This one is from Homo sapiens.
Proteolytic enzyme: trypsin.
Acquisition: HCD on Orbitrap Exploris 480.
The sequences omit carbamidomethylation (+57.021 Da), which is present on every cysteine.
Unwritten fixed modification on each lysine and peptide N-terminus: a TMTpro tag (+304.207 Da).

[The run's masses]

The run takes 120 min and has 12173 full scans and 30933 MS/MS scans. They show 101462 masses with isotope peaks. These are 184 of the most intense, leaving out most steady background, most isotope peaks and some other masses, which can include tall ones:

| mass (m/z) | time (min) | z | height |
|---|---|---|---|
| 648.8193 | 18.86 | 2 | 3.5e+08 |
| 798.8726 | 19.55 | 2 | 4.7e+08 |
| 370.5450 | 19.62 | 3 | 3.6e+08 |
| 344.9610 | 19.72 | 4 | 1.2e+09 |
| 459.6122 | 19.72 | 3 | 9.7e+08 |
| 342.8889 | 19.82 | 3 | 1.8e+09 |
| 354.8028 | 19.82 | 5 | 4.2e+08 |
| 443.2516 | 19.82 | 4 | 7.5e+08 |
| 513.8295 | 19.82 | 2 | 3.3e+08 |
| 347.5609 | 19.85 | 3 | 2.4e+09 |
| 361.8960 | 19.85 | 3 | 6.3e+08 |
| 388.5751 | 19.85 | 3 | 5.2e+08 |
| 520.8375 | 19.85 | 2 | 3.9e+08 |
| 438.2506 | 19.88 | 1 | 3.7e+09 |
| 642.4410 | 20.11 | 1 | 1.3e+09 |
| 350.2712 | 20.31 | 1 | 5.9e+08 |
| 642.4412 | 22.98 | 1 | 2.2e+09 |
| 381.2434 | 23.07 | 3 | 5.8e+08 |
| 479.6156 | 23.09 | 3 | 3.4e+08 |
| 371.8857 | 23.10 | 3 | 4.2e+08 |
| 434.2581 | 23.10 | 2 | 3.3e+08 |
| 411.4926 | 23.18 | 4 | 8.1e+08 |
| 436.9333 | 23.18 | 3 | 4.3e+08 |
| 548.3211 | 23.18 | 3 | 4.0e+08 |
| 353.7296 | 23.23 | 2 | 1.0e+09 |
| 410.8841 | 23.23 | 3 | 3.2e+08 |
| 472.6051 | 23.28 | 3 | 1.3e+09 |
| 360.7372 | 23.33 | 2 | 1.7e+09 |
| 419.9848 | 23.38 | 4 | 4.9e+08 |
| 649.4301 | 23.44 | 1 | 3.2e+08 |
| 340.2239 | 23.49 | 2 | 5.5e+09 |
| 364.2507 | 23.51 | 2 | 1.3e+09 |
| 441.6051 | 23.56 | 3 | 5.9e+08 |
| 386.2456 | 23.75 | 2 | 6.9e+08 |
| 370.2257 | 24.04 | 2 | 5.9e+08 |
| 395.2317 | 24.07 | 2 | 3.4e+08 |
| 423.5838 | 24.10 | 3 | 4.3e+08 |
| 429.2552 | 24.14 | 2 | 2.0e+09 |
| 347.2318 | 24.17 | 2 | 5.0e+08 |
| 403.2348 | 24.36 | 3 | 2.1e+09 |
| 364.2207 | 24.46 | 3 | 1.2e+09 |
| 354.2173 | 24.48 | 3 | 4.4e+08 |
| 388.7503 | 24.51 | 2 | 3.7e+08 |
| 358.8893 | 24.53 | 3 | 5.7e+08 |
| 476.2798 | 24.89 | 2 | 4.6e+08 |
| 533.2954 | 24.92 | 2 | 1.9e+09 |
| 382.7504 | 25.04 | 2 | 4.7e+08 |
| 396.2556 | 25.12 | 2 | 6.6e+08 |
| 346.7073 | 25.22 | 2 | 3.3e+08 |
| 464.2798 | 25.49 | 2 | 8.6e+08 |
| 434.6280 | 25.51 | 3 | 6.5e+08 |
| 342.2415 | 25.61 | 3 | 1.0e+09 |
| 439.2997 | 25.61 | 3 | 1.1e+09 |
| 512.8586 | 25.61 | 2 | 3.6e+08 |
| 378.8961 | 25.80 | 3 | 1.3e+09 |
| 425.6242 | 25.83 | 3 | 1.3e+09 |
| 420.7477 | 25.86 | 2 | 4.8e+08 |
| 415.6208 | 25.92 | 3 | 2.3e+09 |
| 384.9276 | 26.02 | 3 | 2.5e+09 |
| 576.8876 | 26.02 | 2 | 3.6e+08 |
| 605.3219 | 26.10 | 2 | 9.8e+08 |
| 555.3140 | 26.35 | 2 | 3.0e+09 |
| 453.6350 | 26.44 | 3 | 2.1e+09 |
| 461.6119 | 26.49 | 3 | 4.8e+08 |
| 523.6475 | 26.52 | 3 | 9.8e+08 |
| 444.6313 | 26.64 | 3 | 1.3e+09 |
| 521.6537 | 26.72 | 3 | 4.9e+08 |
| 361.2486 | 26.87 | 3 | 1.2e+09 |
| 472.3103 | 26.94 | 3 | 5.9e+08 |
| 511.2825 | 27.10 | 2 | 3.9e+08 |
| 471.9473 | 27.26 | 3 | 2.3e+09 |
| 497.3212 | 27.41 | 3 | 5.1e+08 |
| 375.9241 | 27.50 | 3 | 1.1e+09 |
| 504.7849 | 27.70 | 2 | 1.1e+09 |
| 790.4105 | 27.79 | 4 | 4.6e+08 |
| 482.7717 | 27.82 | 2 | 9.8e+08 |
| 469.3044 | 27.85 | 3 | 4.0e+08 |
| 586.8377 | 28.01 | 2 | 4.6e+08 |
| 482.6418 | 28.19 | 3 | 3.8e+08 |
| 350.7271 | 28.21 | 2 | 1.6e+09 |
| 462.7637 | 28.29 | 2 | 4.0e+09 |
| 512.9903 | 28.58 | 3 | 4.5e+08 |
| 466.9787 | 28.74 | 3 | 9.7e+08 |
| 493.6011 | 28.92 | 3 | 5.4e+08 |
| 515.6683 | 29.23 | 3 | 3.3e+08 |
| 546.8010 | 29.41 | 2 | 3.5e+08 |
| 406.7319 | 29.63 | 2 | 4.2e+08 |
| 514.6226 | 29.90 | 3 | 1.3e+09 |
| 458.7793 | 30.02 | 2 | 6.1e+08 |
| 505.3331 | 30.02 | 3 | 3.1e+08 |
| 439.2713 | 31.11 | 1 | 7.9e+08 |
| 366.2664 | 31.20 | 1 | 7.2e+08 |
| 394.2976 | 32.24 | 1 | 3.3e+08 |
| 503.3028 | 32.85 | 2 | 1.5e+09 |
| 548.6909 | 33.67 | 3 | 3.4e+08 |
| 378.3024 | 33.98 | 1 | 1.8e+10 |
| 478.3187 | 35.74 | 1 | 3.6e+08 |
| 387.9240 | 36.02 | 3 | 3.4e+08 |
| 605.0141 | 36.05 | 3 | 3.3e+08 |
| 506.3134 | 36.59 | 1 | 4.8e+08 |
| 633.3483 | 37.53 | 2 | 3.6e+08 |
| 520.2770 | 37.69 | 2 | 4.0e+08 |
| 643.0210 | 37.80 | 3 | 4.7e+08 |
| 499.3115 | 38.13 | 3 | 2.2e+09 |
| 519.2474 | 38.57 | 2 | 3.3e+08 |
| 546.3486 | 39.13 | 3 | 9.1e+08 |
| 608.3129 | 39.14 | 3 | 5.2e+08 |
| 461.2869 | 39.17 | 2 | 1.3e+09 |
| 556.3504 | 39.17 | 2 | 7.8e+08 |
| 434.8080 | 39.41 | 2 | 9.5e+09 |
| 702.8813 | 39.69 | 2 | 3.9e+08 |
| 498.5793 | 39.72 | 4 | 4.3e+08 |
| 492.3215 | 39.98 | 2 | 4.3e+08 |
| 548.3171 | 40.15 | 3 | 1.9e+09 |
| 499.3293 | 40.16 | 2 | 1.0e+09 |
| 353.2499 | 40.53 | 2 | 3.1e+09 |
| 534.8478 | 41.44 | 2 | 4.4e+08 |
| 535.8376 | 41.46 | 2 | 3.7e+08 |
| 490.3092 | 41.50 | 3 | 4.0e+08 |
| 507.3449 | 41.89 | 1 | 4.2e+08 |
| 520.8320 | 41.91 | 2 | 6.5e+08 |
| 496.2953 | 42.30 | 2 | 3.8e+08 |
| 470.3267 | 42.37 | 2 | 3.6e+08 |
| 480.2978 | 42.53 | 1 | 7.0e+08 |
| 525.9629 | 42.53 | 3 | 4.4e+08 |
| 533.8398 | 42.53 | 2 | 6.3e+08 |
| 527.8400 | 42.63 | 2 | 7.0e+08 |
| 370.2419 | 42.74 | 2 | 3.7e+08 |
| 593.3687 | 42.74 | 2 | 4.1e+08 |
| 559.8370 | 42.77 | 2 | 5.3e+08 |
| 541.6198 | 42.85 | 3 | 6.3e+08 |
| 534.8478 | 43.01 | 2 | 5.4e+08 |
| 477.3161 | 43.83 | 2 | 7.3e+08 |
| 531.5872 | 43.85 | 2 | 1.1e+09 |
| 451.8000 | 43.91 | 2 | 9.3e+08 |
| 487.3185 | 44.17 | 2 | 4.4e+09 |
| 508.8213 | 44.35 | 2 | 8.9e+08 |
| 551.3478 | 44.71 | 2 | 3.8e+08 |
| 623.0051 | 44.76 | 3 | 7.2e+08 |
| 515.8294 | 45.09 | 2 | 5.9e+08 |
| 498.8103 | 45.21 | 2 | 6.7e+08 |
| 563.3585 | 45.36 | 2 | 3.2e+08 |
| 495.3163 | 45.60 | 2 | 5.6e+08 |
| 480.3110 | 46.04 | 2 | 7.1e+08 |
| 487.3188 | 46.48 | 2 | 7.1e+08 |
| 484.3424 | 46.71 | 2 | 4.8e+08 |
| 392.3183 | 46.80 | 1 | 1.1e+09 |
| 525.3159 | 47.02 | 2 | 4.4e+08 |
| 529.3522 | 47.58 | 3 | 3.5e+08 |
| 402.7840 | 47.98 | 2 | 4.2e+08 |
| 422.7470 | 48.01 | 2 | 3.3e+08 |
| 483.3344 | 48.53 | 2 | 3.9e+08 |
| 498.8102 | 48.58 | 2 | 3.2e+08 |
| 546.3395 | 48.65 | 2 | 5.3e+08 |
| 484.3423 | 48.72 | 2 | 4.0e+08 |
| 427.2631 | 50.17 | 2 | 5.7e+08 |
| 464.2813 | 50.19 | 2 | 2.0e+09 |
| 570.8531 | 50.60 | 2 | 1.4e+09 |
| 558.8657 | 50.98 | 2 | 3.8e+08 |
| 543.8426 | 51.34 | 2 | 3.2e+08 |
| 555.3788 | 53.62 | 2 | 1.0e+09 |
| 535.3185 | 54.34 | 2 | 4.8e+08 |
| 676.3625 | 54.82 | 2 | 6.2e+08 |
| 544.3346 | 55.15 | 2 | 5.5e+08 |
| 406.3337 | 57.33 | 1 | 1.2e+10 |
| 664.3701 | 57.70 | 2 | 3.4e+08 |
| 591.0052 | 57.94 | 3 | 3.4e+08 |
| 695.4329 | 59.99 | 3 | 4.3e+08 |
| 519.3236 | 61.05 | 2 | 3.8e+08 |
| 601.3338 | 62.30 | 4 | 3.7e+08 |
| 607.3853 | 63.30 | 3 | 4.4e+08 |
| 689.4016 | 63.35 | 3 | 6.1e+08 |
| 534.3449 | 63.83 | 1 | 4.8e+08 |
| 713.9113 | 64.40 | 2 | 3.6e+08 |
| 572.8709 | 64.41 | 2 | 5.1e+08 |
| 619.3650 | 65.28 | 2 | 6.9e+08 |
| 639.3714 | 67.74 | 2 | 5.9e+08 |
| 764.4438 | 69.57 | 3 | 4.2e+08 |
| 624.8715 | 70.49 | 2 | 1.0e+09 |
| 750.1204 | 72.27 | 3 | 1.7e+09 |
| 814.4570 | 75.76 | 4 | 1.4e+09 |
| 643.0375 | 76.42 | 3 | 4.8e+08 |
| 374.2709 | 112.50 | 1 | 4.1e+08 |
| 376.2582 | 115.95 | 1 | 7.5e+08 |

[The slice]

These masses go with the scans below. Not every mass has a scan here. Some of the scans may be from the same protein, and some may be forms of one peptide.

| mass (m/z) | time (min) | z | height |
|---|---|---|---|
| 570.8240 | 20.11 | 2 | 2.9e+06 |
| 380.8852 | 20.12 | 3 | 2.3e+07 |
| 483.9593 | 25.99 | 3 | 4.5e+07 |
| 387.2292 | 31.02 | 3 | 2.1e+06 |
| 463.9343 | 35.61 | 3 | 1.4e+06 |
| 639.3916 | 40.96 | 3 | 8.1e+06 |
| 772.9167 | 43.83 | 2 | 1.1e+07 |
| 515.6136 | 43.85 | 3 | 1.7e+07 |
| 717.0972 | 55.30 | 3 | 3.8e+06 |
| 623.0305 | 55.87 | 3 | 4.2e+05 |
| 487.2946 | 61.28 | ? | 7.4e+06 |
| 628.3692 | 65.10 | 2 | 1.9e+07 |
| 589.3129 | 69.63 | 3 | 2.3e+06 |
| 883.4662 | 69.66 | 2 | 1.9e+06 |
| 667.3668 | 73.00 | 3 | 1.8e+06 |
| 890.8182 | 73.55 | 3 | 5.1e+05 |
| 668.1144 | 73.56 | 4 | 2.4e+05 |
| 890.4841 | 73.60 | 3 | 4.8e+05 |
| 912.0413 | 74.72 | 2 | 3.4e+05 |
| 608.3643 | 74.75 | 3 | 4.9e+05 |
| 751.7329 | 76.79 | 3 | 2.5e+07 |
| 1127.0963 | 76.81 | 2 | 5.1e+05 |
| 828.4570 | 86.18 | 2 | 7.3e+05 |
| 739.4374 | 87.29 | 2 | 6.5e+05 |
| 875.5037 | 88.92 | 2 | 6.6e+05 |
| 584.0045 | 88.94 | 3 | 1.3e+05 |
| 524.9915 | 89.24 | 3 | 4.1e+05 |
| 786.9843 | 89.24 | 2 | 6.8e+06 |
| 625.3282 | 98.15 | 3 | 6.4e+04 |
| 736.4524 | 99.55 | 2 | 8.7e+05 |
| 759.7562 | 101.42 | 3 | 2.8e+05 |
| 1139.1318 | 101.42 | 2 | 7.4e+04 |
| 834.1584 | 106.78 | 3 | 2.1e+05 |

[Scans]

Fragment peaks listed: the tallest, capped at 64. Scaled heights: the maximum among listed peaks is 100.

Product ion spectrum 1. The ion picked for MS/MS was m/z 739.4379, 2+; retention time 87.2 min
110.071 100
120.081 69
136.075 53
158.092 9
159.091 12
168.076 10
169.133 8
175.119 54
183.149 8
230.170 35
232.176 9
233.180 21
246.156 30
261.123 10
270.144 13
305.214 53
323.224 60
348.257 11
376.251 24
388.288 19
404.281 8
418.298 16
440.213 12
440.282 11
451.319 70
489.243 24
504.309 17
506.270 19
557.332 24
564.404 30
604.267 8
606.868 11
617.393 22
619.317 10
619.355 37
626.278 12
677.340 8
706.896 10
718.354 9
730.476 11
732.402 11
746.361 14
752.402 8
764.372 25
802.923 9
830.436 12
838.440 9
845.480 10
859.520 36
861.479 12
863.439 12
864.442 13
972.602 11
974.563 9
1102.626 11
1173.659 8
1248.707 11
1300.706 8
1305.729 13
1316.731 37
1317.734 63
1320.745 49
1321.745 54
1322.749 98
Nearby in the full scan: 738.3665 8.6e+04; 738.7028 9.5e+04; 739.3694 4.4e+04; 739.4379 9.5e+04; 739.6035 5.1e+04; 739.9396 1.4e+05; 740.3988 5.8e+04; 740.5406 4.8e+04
Peak identities:
175.119,y1 +R
246.156,y2 +A
506.270,y4 +PY
619.355,y5 +L
861.479,y7 +LE
974.563,y8 +L
1102.626,y9 +Q
376.251,b1 +A
504.309,b2 +Q
617.393,b3 +L
730.476,b4 +L
859.520,b5 +E
972.602,b6 +L
158.092,y1-NH3
489.243,y4-NH3
348.257,a1
136.075,imm. Y
305.214,intact tag
Best hit: AQLLELPYAR
Est. probability: 0.99
Source protein: Serpin B9 (SERPINB9, P50453)

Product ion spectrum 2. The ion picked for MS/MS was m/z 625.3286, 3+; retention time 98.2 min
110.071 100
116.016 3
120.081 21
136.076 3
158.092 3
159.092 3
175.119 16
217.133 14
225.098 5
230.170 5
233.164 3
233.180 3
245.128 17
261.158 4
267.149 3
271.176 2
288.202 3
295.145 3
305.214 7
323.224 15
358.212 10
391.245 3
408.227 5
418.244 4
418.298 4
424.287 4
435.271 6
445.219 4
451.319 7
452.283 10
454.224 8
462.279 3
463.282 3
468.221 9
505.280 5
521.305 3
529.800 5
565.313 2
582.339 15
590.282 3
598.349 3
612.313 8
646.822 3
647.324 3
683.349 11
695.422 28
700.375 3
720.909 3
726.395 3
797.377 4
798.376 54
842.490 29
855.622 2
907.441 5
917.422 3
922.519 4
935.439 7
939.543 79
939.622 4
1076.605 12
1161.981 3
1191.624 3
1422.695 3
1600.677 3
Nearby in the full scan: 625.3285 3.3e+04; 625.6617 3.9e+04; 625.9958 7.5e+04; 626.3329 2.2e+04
Peak identities:
175.119,y1 +R
288.202,y2 +I
435.271,y3 +F
582.339,y4 +F
695.422,y5 +L
842.490,y6 +F
939.543,y7 +P
1076.605,y8 +H
1191.624,y9 +D
1422.695,y11 +CA
452.283,b1 +F
612.313,b2 +C
683.349,b3 +A
798.376,b4 +D
935.439,b5 +H
468.221,b5(2+)
590.282,b7(2+) +PF
646.822,b8(2+) +L
158.092,y1-NH3
271.176,y2-NH3
418.244,y3-NH3
565.313,y4-NH3
922.519,y7-NH3
917.422,b5-H2O
424.287,a1
907.441,a5
217.133,int. PF-CO
233.164,int. FL-CO
245.128,int. PF
261.158,int. FL
267.149,int. FF-CO
295.145,int. FF
358.212,int. PFL
408.227,int. FLF
505.280,int. PFLF
110.071,imm. H
120.081,imm. F
305.214,intact tag
647.324,b8(2+)+i
Best hit: FCADHPFLFFIR
Est. probability: 0.99
Source protein: Serpin B9 (SERPINB9, P50453) (or a close relative)

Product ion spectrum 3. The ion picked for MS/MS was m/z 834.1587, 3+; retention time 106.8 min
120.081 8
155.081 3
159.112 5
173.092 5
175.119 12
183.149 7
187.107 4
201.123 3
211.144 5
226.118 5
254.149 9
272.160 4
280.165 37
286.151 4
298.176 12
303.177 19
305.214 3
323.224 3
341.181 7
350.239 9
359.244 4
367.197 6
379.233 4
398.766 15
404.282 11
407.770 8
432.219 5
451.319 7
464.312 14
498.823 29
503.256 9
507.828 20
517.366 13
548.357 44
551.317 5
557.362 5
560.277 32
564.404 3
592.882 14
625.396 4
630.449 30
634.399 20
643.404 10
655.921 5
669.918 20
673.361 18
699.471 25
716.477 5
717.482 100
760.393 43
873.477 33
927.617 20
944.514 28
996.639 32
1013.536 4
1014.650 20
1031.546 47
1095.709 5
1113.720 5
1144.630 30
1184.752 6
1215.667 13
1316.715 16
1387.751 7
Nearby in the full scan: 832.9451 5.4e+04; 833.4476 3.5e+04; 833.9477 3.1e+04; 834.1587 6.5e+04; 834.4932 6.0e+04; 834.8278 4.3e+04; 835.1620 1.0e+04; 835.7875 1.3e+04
Peak identities:
175.119,y1 +R
303.177,y2 +Q
432.219,y3 +E
503.256,y4 +A
560.277,y5 +G
673.361,y6 +L
760.393,y7 +S
873.477,y8 +L
944.514,y9 +A
1031.546,y10 +S
1144.630,y11 +L
1215.667,y12 +A
1316.715,y13 +T
1387.751,y14 +A
404.282,b1 +V
517.366,b2 +L
630.449,b3 +L
717.482,b4 +S
927.617,b6 +PL
1014.650,b7 +S
1113.720,b8 +V
1184.752,b9 +A
286.151,y2-NH3
1013.536,y10-H2O
699.471,b4-H2O
996.639,b7-H2O
1095.709,b8-H2O
155.081,int. AT-H2O
159.112,int. SV-CO
173.092,int. AT
183.149,int. PL-CO
187.107,int. SV
201.123,int. LS
211.144,int. PL
254.149,int. VAT-H2O
272.160,int. VAT
280.165,int. LSP-H2O
298.176,int. LSP
305.214,intact tag
Best hit: VLLSPLSVATALSALSLGAEQR
Est. probability: 0.99
Source protein: Pigment epithelium-derived factor (SERPINF1, P36955)

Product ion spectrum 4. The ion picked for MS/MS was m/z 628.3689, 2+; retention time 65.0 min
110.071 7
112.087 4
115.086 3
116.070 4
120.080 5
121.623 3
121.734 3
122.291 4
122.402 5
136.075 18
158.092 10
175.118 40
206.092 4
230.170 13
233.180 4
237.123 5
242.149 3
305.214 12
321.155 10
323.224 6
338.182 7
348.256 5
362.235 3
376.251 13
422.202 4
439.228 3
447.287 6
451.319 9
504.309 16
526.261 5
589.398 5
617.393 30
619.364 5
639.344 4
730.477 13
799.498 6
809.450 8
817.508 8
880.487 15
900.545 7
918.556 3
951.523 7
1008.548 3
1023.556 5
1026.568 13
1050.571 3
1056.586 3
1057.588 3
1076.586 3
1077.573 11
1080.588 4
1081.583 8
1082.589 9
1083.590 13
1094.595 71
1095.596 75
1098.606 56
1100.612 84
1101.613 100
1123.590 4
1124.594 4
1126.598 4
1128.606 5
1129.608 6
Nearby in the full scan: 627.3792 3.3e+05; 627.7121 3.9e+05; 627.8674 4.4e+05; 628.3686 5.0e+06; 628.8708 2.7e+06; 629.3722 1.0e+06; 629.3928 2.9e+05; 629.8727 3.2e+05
Peak identities:
175.118,y1 +R
338.182,y2 +Y
439.228,y3 +T
526.261,y4 +S
639.344,y5 +L
809.450,y7 +GL
880.487,y8 +A
376.251,b1 +A
447.287,b2 +A
504.309,b3 +G
617.393,b4 +L
730.477,b5 +L
817.508,b6 +S
918.556,b7 +T
158.092,y1-NH3
321.155,y2-NH3
422.202,y3-NH3
799.498,b6-H2O
900.545,b7-H2O
348.256,a1
589.398,a4
619.364,precursor-H2O(2+)
242.149,int. AGL
112.087,imm. R-NH3
136.075,imm. Y
305.214,intact tag
Best hit: AAGLLSTYR
Est. probability: 0.99
Source protein: Collagen alpha-1(XV) chain (COL15A1, P39059)

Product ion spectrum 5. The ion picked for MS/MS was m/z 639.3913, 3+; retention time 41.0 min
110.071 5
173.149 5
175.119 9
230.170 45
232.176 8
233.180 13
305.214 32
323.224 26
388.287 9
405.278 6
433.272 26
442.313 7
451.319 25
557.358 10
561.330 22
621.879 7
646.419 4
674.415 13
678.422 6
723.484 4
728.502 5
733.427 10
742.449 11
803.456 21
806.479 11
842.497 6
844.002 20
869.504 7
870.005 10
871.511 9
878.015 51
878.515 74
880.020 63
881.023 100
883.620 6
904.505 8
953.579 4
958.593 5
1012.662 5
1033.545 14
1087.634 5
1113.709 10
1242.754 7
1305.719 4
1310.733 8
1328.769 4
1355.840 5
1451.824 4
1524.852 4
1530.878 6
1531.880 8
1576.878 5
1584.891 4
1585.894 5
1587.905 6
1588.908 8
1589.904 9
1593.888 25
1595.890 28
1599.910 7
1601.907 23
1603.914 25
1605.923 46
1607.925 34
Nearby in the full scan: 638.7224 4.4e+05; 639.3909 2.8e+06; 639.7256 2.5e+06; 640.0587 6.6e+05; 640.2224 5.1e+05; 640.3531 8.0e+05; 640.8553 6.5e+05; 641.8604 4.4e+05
Peak identities:
451.319,y1 +K
883.620,y2 +K
442.313,y2(2+)
1012.662,y3 +E
1113.709,y4 +T
557.358,y4(2+)
1242.754,y5 +E
621.879,y5(2+)
1355.840,y6 +L
678.422,y6(2+)
742.449,y7(2+) +Q
433.272,b1 +Q
561.330,b2 +Q
674.415,b3 +L
803.456,b4 +E
904.505,b5 +T
1033.545,b6 +E
733.427,b7(2+) +K
405.278,a1
646.419,a3
305.214,intact tag
Best hit: QQLETEKK
Est. probability: 0.99
Source protein: Ezrin (EZR, P15311)

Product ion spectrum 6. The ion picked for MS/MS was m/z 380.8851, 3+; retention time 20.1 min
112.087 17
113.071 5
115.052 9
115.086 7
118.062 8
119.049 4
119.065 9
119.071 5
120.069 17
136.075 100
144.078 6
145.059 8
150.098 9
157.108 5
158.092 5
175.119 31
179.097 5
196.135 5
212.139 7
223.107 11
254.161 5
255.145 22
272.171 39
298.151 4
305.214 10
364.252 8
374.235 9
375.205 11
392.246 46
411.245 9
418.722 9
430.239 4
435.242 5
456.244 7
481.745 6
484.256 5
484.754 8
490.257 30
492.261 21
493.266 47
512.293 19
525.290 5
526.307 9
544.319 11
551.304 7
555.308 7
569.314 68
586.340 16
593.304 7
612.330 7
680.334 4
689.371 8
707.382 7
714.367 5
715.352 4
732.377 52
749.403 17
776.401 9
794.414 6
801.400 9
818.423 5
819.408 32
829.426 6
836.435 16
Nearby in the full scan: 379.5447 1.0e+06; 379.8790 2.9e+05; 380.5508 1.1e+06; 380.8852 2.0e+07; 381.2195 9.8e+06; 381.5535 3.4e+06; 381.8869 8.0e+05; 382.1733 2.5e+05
Peak identities:
175.119,y1 +R
272.171,y2 +P
586.340,y5 +GTR
749.403,y6 +Y
375.205,y6(2+)
392.246,b1 +S
555.308,b2 +Y
612.330,b3 +G
435.242,b5(2+) +TR
157.108,y1-H2O
158.092,y1-NH3
254.161,y2-H2O
255.145,y2-NH3
411.245,y3-NH3
512.293,y4-NH3
569.314,y5-NH3
732.377,y6-NH3
364.252,a1
112.087,imm. R-NH3
136.075,imm. Y
305.214,intact tag
Best hit: SYGTRPR
Est. probability: 0.95
Source protein: Pigment epithelium-derived factor (SERPINF1, P36955)

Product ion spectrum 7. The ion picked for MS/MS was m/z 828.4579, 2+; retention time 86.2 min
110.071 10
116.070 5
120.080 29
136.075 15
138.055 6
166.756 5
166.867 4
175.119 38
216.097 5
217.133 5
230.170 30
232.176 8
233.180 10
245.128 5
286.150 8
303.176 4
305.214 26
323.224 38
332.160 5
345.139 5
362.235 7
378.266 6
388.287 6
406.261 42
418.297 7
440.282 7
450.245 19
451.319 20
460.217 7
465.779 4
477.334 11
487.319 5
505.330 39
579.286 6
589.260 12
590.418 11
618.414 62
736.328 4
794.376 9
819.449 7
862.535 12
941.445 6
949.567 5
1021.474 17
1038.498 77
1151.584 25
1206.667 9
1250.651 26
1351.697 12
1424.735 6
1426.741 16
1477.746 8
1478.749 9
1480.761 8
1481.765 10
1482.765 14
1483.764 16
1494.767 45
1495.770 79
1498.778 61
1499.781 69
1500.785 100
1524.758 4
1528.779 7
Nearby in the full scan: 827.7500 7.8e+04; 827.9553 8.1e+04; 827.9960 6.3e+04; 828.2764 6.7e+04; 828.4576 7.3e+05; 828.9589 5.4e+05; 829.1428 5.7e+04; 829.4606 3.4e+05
Peak identities:
175.119,y1 +R
303.176,y2 +Q
450.245,y3 +F
579.286,y4 +E
794.376,y6 +SQ
941.445,y7 +F
1038.498,y8 +P
1151.584,y9 +L
1250.651,y10 +V
406.261,b1 +T
505.330,b2 +V
618.414,b3 +L
862.535,b5 +PF
949.567,b6 +S
1206.667,b8 +QE
286.150,y2-NH3
1021.474,y8-NH3
487.319,b2-H2O
378.266,a1
477.334,a2
590.418,a3
819.449,precursor-H2O(2+)
332.160,int. PFS
345.139,int. SQE
460.217,int. PFSQ
589.260,int. PFSQE
736.328,int. PFSQEF
120.080,imm. F
305.214,intact tag
Best hit: TVLPFSQEFQR
Est. probability: 0.99
Source protein: Cytoplasmic FMR1-interacting protein 1 (CYFIP1, Q7L576)

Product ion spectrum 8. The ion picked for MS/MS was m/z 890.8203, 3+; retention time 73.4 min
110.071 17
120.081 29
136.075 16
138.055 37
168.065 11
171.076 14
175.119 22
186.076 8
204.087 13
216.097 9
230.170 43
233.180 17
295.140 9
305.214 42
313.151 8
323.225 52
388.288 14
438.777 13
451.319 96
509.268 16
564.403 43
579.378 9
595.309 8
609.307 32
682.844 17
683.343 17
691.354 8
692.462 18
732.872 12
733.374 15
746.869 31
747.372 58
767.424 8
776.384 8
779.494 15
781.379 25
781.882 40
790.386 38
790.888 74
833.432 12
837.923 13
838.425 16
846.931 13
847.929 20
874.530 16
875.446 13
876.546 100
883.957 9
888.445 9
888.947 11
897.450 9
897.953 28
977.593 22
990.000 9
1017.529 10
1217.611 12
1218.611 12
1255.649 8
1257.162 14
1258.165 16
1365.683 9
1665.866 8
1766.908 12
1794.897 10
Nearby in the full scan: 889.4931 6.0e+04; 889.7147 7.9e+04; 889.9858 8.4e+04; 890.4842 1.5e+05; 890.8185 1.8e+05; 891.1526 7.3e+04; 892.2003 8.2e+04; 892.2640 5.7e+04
Peak identities:
451.319,y1 +K
564.403,y2 +I
692.462,y3 +Q
779.494,y4 +S
876.546,y5 +P
438.777,y5(2+)
977.593,y6 +T
1017.529,b7
509.268,b7(2+)
1217.611,b9 +AE
609.307,b9(2+)
682.844,b10(2+) +F
746.869,b11(2+) +Q
790.386,b12(2+) +S
846.931,b13(2+) +L
897.450,b14(2+) +T
781.379,b12-H2O(2+)
837.923,b13-H2O(2+)
888.445,b14-H2O(2+)
888.947,b14-NH3(2+)
216.097,int. QS
295.140,int. PSQ-H2O
313.151,int. PSQ
120.081,imm. F
305.214,intact tag
683.343,b10(2+)+i
747.372,b11(2+)+i
781.882,b12-H2O(2+)+i
790.888,b12(2+)+i
838.425,b13-H2O(2+)+i
897.953,b14(2+)+i
1218.611,b9+i
Best hit: SRGEGPEAEFQSLTPSQIK isolated at M+1
Est. probability: 0.99
Source protein: Uncharacterized protein C1orf198 (C1orf198, Q9H425)

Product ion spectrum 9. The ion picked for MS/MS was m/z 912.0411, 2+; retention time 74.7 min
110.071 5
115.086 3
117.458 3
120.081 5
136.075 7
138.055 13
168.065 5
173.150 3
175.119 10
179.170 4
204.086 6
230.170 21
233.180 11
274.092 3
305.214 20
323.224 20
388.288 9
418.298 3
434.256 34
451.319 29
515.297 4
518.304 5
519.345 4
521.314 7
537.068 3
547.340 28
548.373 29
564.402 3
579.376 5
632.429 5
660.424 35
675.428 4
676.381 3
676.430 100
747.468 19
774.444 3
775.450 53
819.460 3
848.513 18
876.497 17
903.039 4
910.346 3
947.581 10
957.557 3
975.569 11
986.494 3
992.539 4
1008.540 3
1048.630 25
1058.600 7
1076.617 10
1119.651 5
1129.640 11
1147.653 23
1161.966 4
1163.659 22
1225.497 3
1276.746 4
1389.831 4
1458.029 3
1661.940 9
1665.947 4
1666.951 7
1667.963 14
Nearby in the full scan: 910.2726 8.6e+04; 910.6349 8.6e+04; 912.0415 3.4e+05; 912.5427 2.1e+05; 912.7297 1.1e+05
Peak identities:
451.319,y1 +K
579.376,y2 +Q
676.430,y3 +P
747.468,y4 +A
848.513,y5 +T
947.581,y6 +V
1048.630,y7 +T
1163.659,y8 +D
1276.746,y9 +L
1389.831,y10 +L
434.256,b1 +E
547.340,b2 +L
660.424,b3 +L
775.450,b4 +D
876.497,b5 +T
975.569,b6 +V
1076.617,b7 +T
1147.653,b8 +A
957.557,b6-H2O
1058.600,b7-H2O
1129.640,b8-H2O
519.345,a2
632.429,a3
1119.651,a8
903.039,precursor-H2O(2+)
305.214,intact tag
Best hit: ELLDTVTAPQK
Est. probability: 0.99
Source protein: Pigment epithelium-derived factor (SERPINF1, P36955)

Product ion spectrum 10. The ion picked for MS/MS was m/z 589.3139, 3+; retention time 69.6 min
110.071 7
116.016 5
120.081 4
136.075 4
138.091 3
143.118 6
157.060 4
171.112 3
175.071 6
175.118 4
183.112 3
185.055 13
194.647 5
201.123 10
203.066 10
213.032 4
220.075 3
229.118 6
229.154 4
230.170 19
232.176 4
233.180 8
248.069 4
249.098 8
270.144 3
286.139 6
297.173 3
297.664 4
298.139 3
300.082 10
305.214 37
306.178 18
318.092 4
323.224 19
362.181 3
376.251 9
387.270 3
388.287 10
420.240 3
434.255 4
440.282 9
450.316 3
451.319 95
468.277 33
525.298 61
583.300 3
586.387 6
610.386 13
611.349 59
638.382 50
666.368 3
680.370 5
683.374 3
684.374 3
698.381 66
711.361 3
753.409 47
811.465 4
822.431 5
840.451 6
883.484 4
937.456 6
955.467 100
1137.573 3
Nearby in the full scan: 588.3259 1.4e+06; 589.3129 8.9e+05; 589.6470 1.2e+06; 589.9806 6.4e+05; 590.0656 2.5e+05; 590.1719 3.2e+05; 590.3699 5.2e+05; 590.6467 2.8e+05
Peak identities:
451.319,y1 +K
611.349,y2 +C
306.178,y2(2+)
698.381,y3 +S
811.465,y4 +L
468.277,b1 +Y
525.298,b2 +G
638.382,b3 +L
753.409,b4 +D
955.467,b6 +SD
297.664,y2-NH3(2+)
680.370,y3-H2O
822.431,b5-H2O
937.456,b6-H2O
1137.573,b8-H2O
440.282,a1
610.386,a3
143.118,int. GL-CO
171.112,int. GL
175.071,int. DS-CO
183.112,int. LS-H2O
185.055,int. DS-H2O
201.123,int. LS
203.066,int. DS
220.075,int. SC-CO
229.118,int. LD
248.069,int. SC
286.139,int. GLD
300.082,int. DSD-H2O
318.092,int. DSD
136.075,imm. Y
305.214,intact tag
Best hit: YGLDSDLSCK
Est. probability: 0.99
Source protein: Pigment epithelium-derived factor (SERPINF1, P36955)

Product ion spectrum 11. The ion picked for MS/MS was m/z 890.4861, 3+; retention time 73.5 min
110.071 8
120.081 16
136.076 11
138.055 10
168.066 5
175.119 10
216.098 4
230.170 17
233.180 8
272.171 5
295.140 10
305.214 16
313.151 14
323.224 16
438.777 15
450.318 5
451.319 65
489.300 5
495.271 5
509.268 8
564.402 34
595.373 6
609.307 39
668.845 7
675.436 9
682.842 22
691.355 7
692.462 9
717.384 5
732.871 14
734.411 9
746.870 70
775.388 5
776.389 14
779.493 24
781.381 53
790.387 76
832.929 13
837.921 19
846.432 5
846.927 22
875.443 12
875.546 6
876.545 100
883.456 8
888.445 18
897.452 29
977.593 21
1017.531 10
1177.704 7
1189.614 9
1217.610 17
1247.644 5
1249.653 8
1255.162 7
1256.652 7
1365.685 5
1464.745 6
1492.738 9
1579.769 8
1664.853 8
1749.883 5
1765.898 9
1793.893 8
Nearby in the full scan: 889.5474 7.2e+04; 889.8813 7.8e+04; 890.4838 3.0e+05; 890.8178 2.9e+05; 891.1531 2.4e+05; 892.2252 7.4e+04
Peak identities:
451.319,y1 +K
564.402,y2 +I
692.462,y3 +Q
779.493,y4 +S
876.545,y5 +P
438.777,y5(2+)
977.593,y6 +T
489.300,y6(2+)
1177.704,y8 +SL
734.411,b4
1017.531,b7 +GPE
509.268,b7(2+)
1217.610,b9 +AE
609.307,b9(2+)
682.842,b10(2+) +F
1492.738,b11 +Q
746.870,b11(2+)
1579.769,b12 +S
790.387,b12(2+)
846.927,b13(2+) +L
1793.893,b14 +T
897.452,b14(2+)
675.436,y3-NH3
717.384,b4-NH3
781.381,b12-H2O(2+)
837.921,b13-H2O(2+)
888.445,b14-H2O(2+)
1189.614,a9
1464.745,a11
1765.898,a14
216.098,int. QS
295.140,int. PSQ-H2O
313.151,int. PSQ
120.081,imm. F
305.214,intact tag
Best hit: SRGEGPEAEFQSLTPSQIK
Est. probability: 0.99
Source protein: Uncharacterized protein C1orf198 (C1orf198, Q9H425)

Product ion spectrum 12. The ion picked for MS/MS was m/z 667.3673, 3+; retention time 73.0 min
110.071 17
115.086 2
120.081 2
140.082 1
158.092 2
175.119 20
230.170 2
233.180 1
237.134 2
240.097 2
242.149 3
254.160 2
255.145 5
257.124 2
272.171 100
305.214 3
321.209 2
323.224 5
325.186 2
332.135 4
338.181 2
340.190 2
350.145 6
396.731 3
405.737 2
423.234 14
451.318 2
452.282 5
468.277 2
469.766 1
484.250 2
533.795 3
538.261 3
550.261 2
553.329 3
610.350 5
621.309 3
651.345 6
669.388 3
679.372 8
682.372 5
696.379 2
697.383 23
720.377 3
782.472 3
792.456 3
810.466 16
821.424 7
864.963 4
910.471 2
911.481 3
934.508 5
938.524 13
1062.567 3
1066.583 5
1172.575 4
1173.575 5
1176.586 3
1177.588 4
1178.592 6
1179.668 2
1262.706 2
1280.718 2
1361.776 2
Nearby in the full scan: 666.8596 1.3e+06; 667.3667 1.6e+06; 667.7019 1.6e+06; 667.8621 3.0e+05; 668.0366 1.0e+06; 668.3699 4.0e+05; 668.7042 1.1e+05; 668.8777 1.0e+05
Peak identities:
175.119,y1 +R
272.171,y2 +P
484.250,y4 +PD
621.309,y5 +H
720.377,y6 +V
821.424,y7 +T
934.508,y8 +L
1062.567,y9 +Q
452.282,b1 +F
553.329,b2 +T
610.350,b3 +G
697.383,b4 +S
810.466,b5 +L
938.524,b6 +Q
1066.583,b7 +Q
1179.668,b8 +L
1280.718,b9 +T
864.963,b13(2+)
158.092,y1-NH3
254.160,y2-H2O
255.145,y2-NH3
679.372,b4-H2O
792.456,b5-H2O
1262.706,b9-H2O
1361.776,b10-H2O
669.388,a4
782.472,a5
237.134,int. VH
242.149,int. LQ
257.124,int. QQ
338.181,int. TVH
350.145,int. HPD
110.071,imm. H
120.081,imm. F
305.214,intact tag
Best hit: FTGSLQQLTVHPDPR
Est. probability: 0.99
Source protein: Collagen alpha-1(XV) chain (COL15A1, P39059)

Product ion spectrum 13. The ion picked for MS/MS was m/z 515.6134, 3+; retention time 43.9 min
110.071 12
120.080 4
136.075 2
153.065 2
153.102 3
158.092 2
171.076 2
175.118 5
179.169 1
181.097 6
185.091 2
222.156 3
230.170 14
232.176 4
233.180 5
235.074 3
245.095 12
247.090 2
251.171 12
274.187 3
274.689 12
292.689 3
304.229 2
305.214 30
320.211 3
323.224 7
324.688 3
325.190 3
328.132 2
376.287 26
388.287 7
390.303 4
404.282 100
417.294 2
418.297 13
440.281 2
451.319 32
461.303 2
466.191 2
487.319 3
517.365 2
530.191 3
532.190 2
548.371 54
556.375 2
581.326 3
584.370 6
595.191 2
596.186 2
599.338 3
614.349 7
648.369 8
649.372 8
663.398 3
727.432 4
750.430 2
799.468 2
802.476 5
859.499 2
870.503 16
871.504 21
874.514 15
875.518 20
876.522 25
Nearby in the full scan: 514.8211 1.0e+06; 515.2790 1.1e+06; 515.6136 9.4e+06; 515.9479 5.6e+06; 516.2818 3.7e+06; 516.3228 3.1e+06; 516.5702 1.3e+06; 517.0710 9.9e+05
Peak identities:
451.319,y1 +K
548.371,y2 +P
274.689,y2(2+)
663.398,y3 +D
750.430,y4 +S
404.282,b1 +V
648.369,b3 +PM[Oxidation]
584.370,b3-CH4SO
376.287,a1
235.074,int. M[Oxidation]S
245.095,int. PM[Oxidation]
305.214,intact tag
Best hit: VPM[Oxidation]M[Oxidation]SDPK
Est. probability: 0.99
Source protein: Pigment epithelium-derived factor (SERPINF1, P36955)

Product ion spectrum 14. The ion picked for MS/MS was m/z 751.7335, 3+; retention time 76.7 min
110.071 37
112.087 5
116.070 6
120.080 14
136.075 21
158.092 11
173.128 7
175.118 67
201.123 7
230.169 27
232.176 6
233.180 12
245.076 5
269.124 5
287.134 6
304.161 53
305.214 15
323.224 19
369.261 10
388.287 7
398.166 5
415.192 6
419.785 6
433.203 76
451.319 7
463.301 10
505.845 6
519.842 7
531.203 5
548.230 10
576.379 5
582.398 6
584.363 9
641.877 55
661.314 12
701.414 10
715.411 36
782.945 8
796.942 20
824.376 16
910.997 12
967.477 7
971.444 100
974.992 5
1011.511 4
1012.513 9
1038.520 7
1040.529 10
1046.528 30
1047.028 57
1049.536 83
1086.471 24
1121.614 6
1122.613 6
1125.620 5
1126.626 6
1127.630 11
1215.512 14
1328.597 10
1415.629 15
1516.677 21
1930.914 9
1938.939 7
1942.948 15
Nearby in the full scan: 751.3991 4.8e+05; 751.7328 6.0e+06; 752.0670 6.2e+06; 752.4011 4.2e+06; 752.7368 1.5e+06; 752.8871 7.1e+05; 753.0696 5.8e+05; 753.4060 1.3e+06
Peak identities:
175.118,y1 +R
304.161,y2 +E
433.203,y3 +E
548.230,y4 +D
661.314,y5 +L
824.376,y6 +Y
971.444,y7 +F
1086.471,y8 +D
1215.512,y9 +E
1328.597,y10 +L
1415.629,y11 +S
1516.677,y12 +T
369.261,b1(2+) +K
419.785,b2(2+) +T
463.301,b3(2+) +S
519.842,b4(2+) +L
584.363,b5(2+) +E
641.877,b6(2+) +D
715.411,b7(2+) +F
796.942,b8(2+) +Y
910.997,b10(2+) +LD
158.092,y1-NH3
287.134,y2-NH3
415.192,y3-H2O
531.203,y4-NH3
173.128,int. SL-CO
201.123,int. SL
245.076,int. ED
112.087,imm. R-NH3
120.080,imm. F
136.075,imm. Y
305.214,intact tag
Best hit: KTSLEDFYLDEER
Est. probability: 0.99
Source protein: Pigment epithelium-derived factor (SERPINF1, P36955)

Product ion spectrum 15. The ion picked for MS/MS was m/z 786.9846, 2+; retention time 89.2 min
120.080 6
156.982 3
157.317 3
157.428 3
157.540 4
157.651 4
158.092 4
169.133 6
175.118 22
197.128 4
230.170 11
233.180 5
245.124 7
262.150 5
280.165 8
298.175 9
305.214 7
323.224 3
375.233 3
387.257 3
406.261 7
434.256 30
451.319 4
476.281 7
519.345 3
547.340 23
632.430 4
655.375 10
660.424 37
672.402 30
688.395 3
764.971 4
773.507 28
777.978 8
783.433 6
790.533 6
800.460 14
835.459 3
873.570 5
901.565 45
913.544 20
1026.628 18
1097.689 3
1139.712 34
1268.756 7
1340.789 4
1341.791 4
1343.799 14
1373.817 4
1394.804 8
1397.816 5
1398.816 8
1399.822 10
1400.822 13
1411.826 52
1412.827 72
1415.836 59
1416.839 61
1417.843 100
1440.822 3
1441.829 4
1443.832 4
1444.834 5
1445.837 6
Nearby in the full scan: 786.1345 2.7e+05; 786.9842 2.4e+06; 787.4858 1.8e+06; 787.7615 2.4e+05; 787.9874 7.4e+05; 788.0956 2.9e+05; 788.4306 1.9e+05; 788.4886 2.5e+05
Peak identities:
175.118,y1 +R
262.150,y2 +S
375.233,y3 +I
476.281,y4 +T
672.402,y6 +PV
800.460,y7 +Q
913.544,y8 +L
1026.628,y9 +L
1139.712,y10 +L
434.256,b1 +E
547.340,b2 +L
660.424,b3 +L
773.507,b4 +L
901.565,b5 +Q
1097.689,b7 +PV
158.092,y1-NH3
245.124,y2-NH3
655.375,y6-NH3
783.433,y7-NH3
406.261,a1
519.345,a2
632.430,a3
873.570,a5
777.978,precursor-H2O(2+)
169.133,int. PV-CO
197.128,int. PV
280.165,int. PVT-H2O
298.175,int. PVT
305.214,intact tag
Best hit: ELLLQPVTISR
Est. probability: 0.99
Source protein: Actin-related protein 2/3 complex subunit 4 (ARPC4, P59998)

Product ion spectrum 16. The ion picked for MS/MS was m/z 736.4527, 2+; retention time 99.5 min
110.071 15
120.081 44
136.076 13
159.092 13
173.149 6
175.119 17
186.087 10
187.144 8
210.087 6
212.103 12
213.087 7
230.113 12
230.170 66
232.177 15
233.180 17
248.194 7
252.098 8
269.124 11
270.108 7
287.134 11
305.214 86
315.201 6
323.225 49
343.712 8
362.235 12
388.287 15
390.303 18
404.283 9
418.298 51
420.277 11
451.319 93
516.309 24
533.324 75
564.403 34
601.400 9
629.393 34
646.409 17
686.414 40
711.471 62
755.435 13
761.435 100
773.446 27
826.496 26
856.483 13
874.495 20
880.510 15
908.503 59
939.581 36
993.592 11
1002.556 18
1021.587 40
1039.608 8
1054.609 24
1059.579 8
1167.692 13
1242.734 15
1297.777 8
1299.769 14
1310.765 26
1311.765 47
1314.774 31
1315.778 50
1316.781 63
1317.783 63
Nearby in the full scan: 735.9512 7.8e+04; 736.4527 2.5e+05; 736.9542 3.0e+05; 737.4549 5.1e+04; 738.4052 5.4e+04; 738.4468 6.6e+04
Peak identities:
451.319,y1 +K
564.403,y2 +L
711.471,y3 +F
826.496,y4 +D
939.581,y5 +L
1054.609,y6 +D
418.298,b1 +L
533.324,b2 +D
646.409,b3 +L
761.435,b4 +D
908.503,b5 +F
1021.587,b6 +L
390.303,a1
880.510,a5
993.592,a6
120.081,imm. F
305.214,intact tag
Best hit: LDLDFLK
Est. probability: 0.99
Source protein: KN motif and ankyrin repeat domain-containing protein 2 (KANK2, Q63ZY3) (or a close relative)

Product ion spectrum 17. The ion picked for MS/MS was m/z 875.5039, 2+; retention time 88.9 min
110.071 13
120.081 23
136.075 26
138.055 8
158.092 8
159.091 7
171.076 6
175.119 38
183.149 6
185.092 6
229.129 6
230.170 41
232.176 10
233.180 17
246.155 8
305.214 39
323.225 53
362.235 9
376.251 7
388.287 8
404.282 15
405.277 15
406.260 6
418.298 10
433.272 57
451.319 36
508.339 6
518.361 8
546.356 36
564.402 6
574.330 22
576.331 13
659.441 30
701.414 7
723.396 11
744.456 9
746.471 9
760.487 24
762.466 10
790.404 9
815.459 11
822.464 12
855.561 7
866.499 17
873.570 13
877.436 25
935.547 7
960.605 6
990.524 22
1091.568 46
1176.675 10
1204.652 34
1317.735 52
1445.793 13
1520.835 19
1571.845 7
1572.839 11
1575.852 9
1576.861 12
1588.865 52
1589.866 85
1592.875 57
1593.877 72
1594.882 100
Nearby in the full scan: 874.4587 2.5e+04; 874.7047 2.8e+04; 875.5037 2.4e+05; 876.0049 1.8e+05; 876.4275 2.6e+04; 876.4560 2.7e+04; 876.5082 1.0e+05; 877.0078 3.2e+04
Peak identities:
175.119,y1 +R
246.155,y2 +A
574.330,y5 +LSQ
790.404,y7 +SE
877.436,y8 +S
990.524,y9 +L
1091.568,y10 +T
1204.652,y11 +L
1317.735,y12 +L
433.272,b1 +Q
546.356,b2 +L
659.441,b3 +L
760.487,b4 +T
873.570,b5 +L
960.605,b6 +S
1176.675,b8 +SE
158.092,y1-NH3
229.129,y2-NH3
855.561,b5-H2O
405.277,a1
518.361,a2
866.499,precursor-H2O(2+)
305.214,intact tag
Best hit: QLLTLSSELSQAR
Est. probability: 0.99
Source protein: Ezrin (EZR, P15311)

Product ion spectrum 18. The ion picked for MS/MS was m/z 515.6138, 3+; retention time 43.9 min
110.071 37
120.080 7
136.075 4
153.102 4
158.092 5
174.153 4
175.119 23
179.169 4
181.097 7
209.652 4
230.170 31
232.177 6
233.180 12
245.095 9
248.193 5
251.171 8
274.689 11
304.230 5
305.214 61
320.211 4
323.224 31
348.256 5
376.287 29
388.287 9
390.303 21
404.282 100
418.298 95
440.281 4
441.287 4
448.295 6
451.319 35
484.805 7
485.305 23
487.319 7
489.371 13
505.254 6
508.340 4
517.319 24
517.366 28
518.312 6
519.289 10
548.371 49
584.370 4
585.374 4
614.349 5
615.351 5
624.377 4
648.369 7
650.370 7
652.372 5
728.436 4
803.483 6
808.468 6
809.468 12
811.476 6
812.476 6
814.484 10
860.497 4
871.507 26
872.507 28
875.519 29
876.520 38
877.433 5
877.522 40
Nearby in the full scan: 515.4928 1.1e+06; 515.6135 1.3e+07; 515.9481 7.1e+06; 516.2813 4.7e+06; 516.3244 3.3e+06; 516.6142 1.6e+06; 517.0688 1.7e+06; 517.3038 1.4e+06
The same precursor as scan 13 and at about the same time. Recurring here: that scan's b1, b3, y1, y2 and y2(2+).
Peak identities:
451.319,y1 +K
548.371,y2 +P
274.689,y2(2+)
404.282,b1 +V
648.369,b3 +PM[Oxidation]
584.370,b3-CH4SO
376.287,a1
305.214,intact tag
Best hit: VPM[Oxidation]M[Oxidation]SDPK
Est. probability: 0.95
Source protein: Pigment epithelium-derived factor (SERPINF1, P36955)

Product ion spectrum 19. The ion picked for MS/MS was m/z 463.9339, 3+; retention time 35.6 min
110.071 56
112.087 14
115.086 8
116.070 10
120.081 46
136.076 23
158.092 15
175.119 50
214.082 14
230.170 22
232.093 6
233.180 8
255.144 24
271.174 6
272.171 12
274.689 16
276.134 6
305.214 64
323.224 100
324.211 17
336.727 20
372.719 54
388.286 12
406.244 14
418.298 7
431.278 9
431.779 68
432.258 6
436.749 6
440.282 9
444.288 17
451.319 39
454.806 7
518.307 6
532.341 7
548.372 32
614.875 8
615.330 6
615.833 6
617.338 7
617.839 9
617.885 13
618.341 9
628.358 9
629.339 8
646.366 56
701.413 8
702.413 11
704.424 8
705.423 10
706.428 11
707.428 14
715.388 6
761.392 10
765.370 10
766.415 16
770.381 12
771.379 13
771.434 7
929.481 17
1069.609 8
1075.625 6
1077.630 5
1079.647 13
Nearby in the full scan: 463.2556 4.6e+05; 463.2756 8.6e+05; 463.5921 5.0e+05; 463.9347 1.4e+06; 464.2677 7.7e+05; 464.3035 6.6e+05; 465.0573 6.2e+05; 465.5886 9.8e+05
Peak identities:
175.119,y1 +R
272.171,y2 +P
518.307,y4 +FV
646.366,y5 +Q
761.392,y6 +N[Deamidated]
929.481,y8 +PA
372.719,b4(2+)
436.749,b5(2+) +Q
158.092,y1-NH3
255.144,y2-NH3
629.339,y5-NH3
271.174,b2-NH3(2+)
112.087,imm. R-NH3
120.081,imm. F
305.214,intact tag
Best hit: RPAN[Deamidated]QFVPR
Est. probability: 0.99
Source protein: Casein kinase II subunit beta (CSNK2B, P67870)

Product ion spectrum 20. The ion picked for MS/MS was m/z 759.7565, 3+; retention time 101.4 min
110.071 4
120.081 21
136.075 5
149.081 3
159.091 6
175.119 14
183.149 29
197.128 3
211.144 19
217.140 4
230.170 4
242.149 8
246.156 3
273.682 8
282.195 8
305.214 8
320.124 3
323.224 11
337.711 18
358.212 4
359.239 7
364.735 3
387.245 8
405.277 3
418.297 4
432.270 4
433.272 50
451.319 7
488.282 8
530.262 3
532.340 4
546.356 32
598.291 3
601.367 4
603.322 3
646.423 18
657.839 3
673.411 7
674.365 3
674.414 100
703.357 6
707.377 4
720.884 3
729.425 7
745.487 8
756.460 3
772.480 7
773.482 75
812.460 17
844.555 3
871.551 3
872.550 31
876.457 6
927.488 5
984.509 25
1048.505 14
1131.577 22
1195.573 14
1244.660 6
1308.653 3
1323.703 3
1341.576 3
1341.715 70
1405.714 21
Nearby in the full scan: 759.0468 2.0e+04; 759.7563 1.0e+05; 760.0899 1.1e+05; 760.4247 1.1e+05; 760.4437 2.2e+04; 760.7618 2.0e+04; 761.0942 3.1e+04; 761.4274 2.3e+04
Peak identities:
175.119,y1 +R
246.156,y2 +A
359.239,y3 +L
488.282,y4 +E
601.367,y5 +I
729.425,y6 +Q
876.457,y7 +M[Oxidation]
1048.505,y9 +GD
1195.573,y10 +F
598.291,y10(2+)
1308.653,y11 +L
1405.714,y12 +P
703.357,y12(2+)
433.272,b1 +Q
546.356,b2 +L
674.414,b3 +Q
773.482,b4 +V
872.550,b5 +V
812.460,y7-CH4SO
927.488,y8-CH4SO
984.509,y9-CH4SO
1131.577,y10-CH4SO
1244.660,y11-CH4SO
1341.715,y12-CH4SO
756.460,b4-NH3
405.277,a1
646.423,a3
745.487,a4
844.555,a5
183.149,int. PL-CO
197.128,int. VP
211.144,int. PL
242.149,int. LQ
320.124,int. FGD
358.212,int. PLF
530.262,int. PLFGD
120.081,imm. F
305.214,intact tag
Best hit: QLQVVPLFGDM[Oxidation]QIELAR
Est. probability: 0.99
Source protein: Cytoplasmic FMR1-interacting protein 1 (CYFIP1, Q7L576) (or a close relative)

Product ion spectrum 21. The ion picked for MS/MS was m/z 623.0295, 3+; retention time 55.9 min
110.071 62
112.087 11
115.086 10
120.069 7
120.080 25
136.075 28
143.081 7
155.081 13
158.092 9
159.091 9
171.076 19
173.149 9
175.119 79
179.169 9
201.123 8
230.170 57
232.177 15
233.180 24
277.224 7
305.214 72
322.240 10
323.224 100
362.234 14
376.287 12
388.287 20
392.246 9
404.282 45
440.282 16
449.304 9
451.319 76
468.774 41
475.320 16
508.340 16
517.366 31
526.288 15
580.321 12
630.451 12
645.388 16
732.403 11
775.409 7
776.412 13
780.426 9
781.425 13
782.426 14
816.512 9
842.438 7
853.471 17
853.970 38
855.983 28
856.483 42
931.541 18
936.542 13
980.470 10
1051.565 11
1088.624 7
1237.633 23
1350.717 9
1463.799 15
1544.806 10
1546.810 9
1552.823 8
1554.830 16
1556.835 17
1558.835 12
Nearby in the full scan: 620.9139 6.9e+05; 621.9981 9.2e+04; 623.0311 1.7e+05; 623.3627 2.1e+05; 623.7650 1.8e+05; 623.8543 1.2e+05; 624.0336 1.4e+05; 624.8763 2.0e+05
Peak identities:
175.119,y1 +R
936.542,y5
468.774,y5(2+)
1051.565,y6 +N[Deamidated]
526.288,y6(2+)
1237.633,y8 +GE
1350.717,y9 +I
1463.799,y10 +L
732.403,y10(2+)
404.282,b1 +V
517.366,b2 +L
630.451,b3 +I
816.512,b5 +GE
931.541,b6 +N[Deamidated]
158.092,y1-NH3
376.287,a1
112.087,imm. R-NH3
305.214,intact tag
Best hit: VLIGEN[Deamidated]EKAER
Est. probability: 0.99
Source protein: Double-stranded RNA-specific adenosine deaminase (ADAR, P55265)

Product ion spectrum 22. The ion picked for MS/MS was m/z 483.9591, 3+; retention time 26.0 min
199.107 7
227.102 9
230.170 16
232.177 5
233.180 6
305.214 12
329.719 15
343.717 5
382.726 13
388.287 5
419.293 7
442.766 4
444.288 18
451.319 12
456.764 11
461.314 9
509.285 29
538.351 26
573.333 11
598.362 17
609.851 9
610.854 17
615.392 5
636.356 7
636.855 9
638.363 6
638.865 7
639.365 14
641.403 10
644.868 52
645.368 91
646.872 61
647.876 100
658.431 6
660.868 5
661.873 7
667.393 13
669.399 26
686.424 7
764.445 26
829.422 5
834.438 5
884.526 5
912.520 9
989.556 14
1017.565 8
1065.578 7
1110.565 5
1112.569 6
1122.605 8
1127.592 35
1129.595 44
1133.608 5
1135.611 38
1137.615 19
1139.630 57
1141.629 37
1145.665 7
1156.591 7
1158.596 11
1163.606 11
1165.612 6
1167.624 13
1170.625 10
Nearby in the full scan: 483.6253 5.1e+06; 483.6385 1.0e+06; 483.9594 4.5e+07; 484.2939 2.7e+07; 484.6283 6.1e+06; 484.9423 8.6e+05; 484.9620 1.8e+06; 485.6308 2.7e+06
Peak identities:
451.319,y1 +K
538.351,y2 +S
667.393,y3 +E
764.445,y4 +P
382.726,y4(2+)
989.556,y7 +PGA
461.314,b1 +R
615.392,b3 +PG
686.424,b4 +A
343.717,b4(2+)
912.520,b6 +PE
456.764,b6(2+)
598.362,b3-NH3
669.399,b4-NH3
658.431,a4
884.526,a6
305.214,intact tag
Best hit: RPGAPESK
Est. probability: 0.99
Source protein: HLA class II histocompatibility antigen gamma chain (CD74, P04233)

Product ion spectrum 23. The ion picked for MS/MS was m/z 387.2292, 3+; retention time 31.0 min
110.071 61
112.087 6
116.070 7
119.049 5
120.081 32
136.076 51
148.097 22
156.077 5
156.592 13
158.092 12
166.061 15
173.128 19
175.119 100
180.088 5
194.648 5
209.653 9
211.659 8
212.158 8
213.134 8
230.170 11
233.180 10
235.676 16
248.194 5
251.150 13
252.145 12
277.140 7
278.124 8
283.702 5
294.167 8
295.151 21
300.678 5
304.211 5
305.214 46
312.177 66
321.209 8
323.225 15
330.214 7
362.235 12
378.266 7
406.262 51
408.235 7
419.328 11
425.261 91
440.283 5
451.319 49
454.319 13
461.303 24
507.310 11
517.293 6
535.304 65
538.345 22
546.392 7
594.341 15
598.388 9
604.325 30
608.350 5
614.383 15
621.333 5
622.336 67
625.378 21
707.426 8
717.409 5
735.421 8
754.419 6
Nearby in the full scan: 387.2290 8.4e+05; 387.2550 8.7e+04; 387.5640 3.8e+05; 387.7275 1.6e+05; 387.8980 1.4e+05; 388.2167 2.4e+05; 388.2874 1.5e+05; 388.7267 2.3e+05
Peak identities:
175.119,y1 +R
312.177,y2 +H
156.592,y2(2+)
425.261,y3 +I
213.134,y3(2+)
538.345,y4 +I
625.378,y5 +S
754.419,y6 +E
252.145,y6(3+)
406.262,b1 +T
535.304,b2 +E
622.336,b3 +S
735.421,b4 +I
158.092,y1-NH3
294.167,y2-H2O
295.151,y2-NH3
408.235,y3-NH3
608.350,y5-NH3
517.293,b2-H2O
604.325,b3-H2O
717.409,b4-H2O
378.266,a1
507.310,a2
594.341,a3
707.426,a4
251.150,int. IH
110.071,imm. H
112.087,imm. R-NH3
305.214,intact tag
Best hit: TESIIHR
Est. probability: 0.99
Source protein: Pigment epithelium-derived factor (SERPINF1, P36955)

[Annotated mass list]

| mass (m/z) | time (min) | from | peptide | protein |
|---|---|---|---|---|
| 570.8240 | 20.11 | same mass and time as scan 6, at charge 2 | SYGTRPR | SERPINF1 |
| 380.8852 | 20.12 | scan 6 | SYGTRPR | SERPINF1 |
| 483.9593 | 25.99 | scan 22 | RPGAPESK | CD74 |
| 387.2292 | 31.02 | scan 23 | TESIIHR | SERPINF1 |
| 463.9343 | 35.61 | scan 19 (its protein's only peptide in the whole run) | RPAN[Deamidated]QFVPR | CSNK2B (rests on one peptide) |
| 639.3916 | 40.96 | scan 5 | QQLETEKK | EZR |
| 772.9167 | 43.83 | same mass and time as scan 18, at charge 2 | VPM[Oxidation]M[Oxidation]SDPK | SERPINF1 |
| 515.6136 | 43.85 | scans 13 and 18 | VPM[Oxidation]M[Oxidation]SDPK | SERPINF1 |
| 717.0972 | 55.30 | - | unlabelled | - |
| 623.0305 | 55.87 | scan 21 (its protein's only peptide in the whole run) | VLIGEN[Deamidated]EKAER | ADAR (rests on one peptide) |
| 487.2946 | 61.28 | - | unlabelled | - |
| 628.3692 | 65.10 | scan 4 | AAGLLSTYR | COL15A1 |
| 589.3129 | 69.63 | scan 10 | YGLDSDLSCK | SERPINF1 |
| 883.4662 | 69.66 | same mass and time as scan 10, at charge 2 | YGLDSDLSCK | SERPINF1 |
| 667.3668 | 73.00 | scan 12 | FTGSLQQLTVHPDPR | COL15A1 |
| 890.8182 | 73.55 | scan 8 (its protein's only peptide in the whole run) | SRGEGPEAEFQSLTPSQIK isolated at M+1 | C1orf198 (rests on one peptide) |
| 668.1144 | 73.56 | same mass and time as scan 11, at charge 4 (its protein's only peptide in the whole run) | SRGEGPEAEFQSLTPSQIK | C1orf198 (rests on one peptide) |
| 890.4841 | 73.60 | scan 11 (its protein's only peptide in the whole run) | SRGEGPEAEFQSLTPSQIK | C1orf198 (rests on one peptide) |
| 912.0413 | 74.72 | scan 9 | ELLDTVTAPQK | SERPINF1 |
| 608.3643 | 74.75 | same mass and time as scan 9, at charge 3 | ELLDTVTAPQK | SERPINF1 |
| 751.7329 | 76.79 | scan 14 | KTSLEDFYLDEER | SERPINF1 |
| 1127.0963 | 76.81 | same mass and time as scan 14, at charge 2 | KTSLEDFYLDEER | SERPINF1 |
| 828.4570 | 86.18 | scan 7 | TVLPFSQEFQR | CYFIP1 |
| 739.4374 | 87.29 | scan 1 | AQLLELPYAR | SERPINB9 |
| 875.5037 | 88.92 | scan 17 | QLLTLSSELSQAR | EZR |
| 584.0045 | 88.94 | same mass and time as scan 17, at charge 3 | QLLTLSSELSQAR | EZR |
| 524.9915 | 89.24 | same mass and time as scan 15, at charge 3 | ELLLQPVTISR | ARPC4 |
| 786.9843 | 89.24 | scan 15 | ELLLQPVTISR | ARPC4 |
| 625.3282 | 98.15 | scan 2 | FCADHPFLFFIR | SERPINB9 (or a close relative) |
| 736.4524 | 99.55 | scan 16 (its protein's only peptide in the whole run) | LDLDFLK | KANK2 (or a close relative) (rests on one peptide) |
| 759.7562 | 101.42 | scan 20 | QLQVVPLFGDM[Oxidation]QIELAR | CYFIP1 (or a close relative) |
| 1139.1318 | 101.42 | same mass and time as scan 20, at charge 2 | QLQVVPLFGDM[Oxidation]QIELAR | CYFIP1 (or a close relative) |
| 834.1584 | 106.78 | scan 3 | VLLSPLSVATALSALSLGAEQR | SERPINF1 |

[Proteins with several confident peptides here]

- Scans 1 and 2: 2 peptides of Serpin B9 (SERPINB9, P50453). These scans cover residues 214-223 and 349-360 of its 376 residues. 1 of the peptides could also come from a close relative.
- Scans 3, 6, 9, 10, 13, 14, 18 and 23: 7 peptides of Pigment epithelium-derived factor (SERPINF1, P36955). These scans cover residues 78-106, 124-134, 161-167, 225-237, 241-248 and 253-262 of its 418 residues.
- Scans 4 and 12: 2 peptides of Collagen alpha-1(XV) chain (COL15A1, P39059). These scans cover residues 215-229 and 1243-1251 of its 1388 residues.
- Scans 5 and 17: 2 peptides of Ezrin (EZR, P15311). These scans cover residues 321-328 and 530-542 of its 586 residues.
- Scans 7 and 20: 2 peptides of Cytoplasmic FMR1-interacting protein 1 (CYFIP1, Q7L576). These scans cover residues 301-317 and 867-877 of its 1253 residues. 1 of the peptides could also come from a close relative.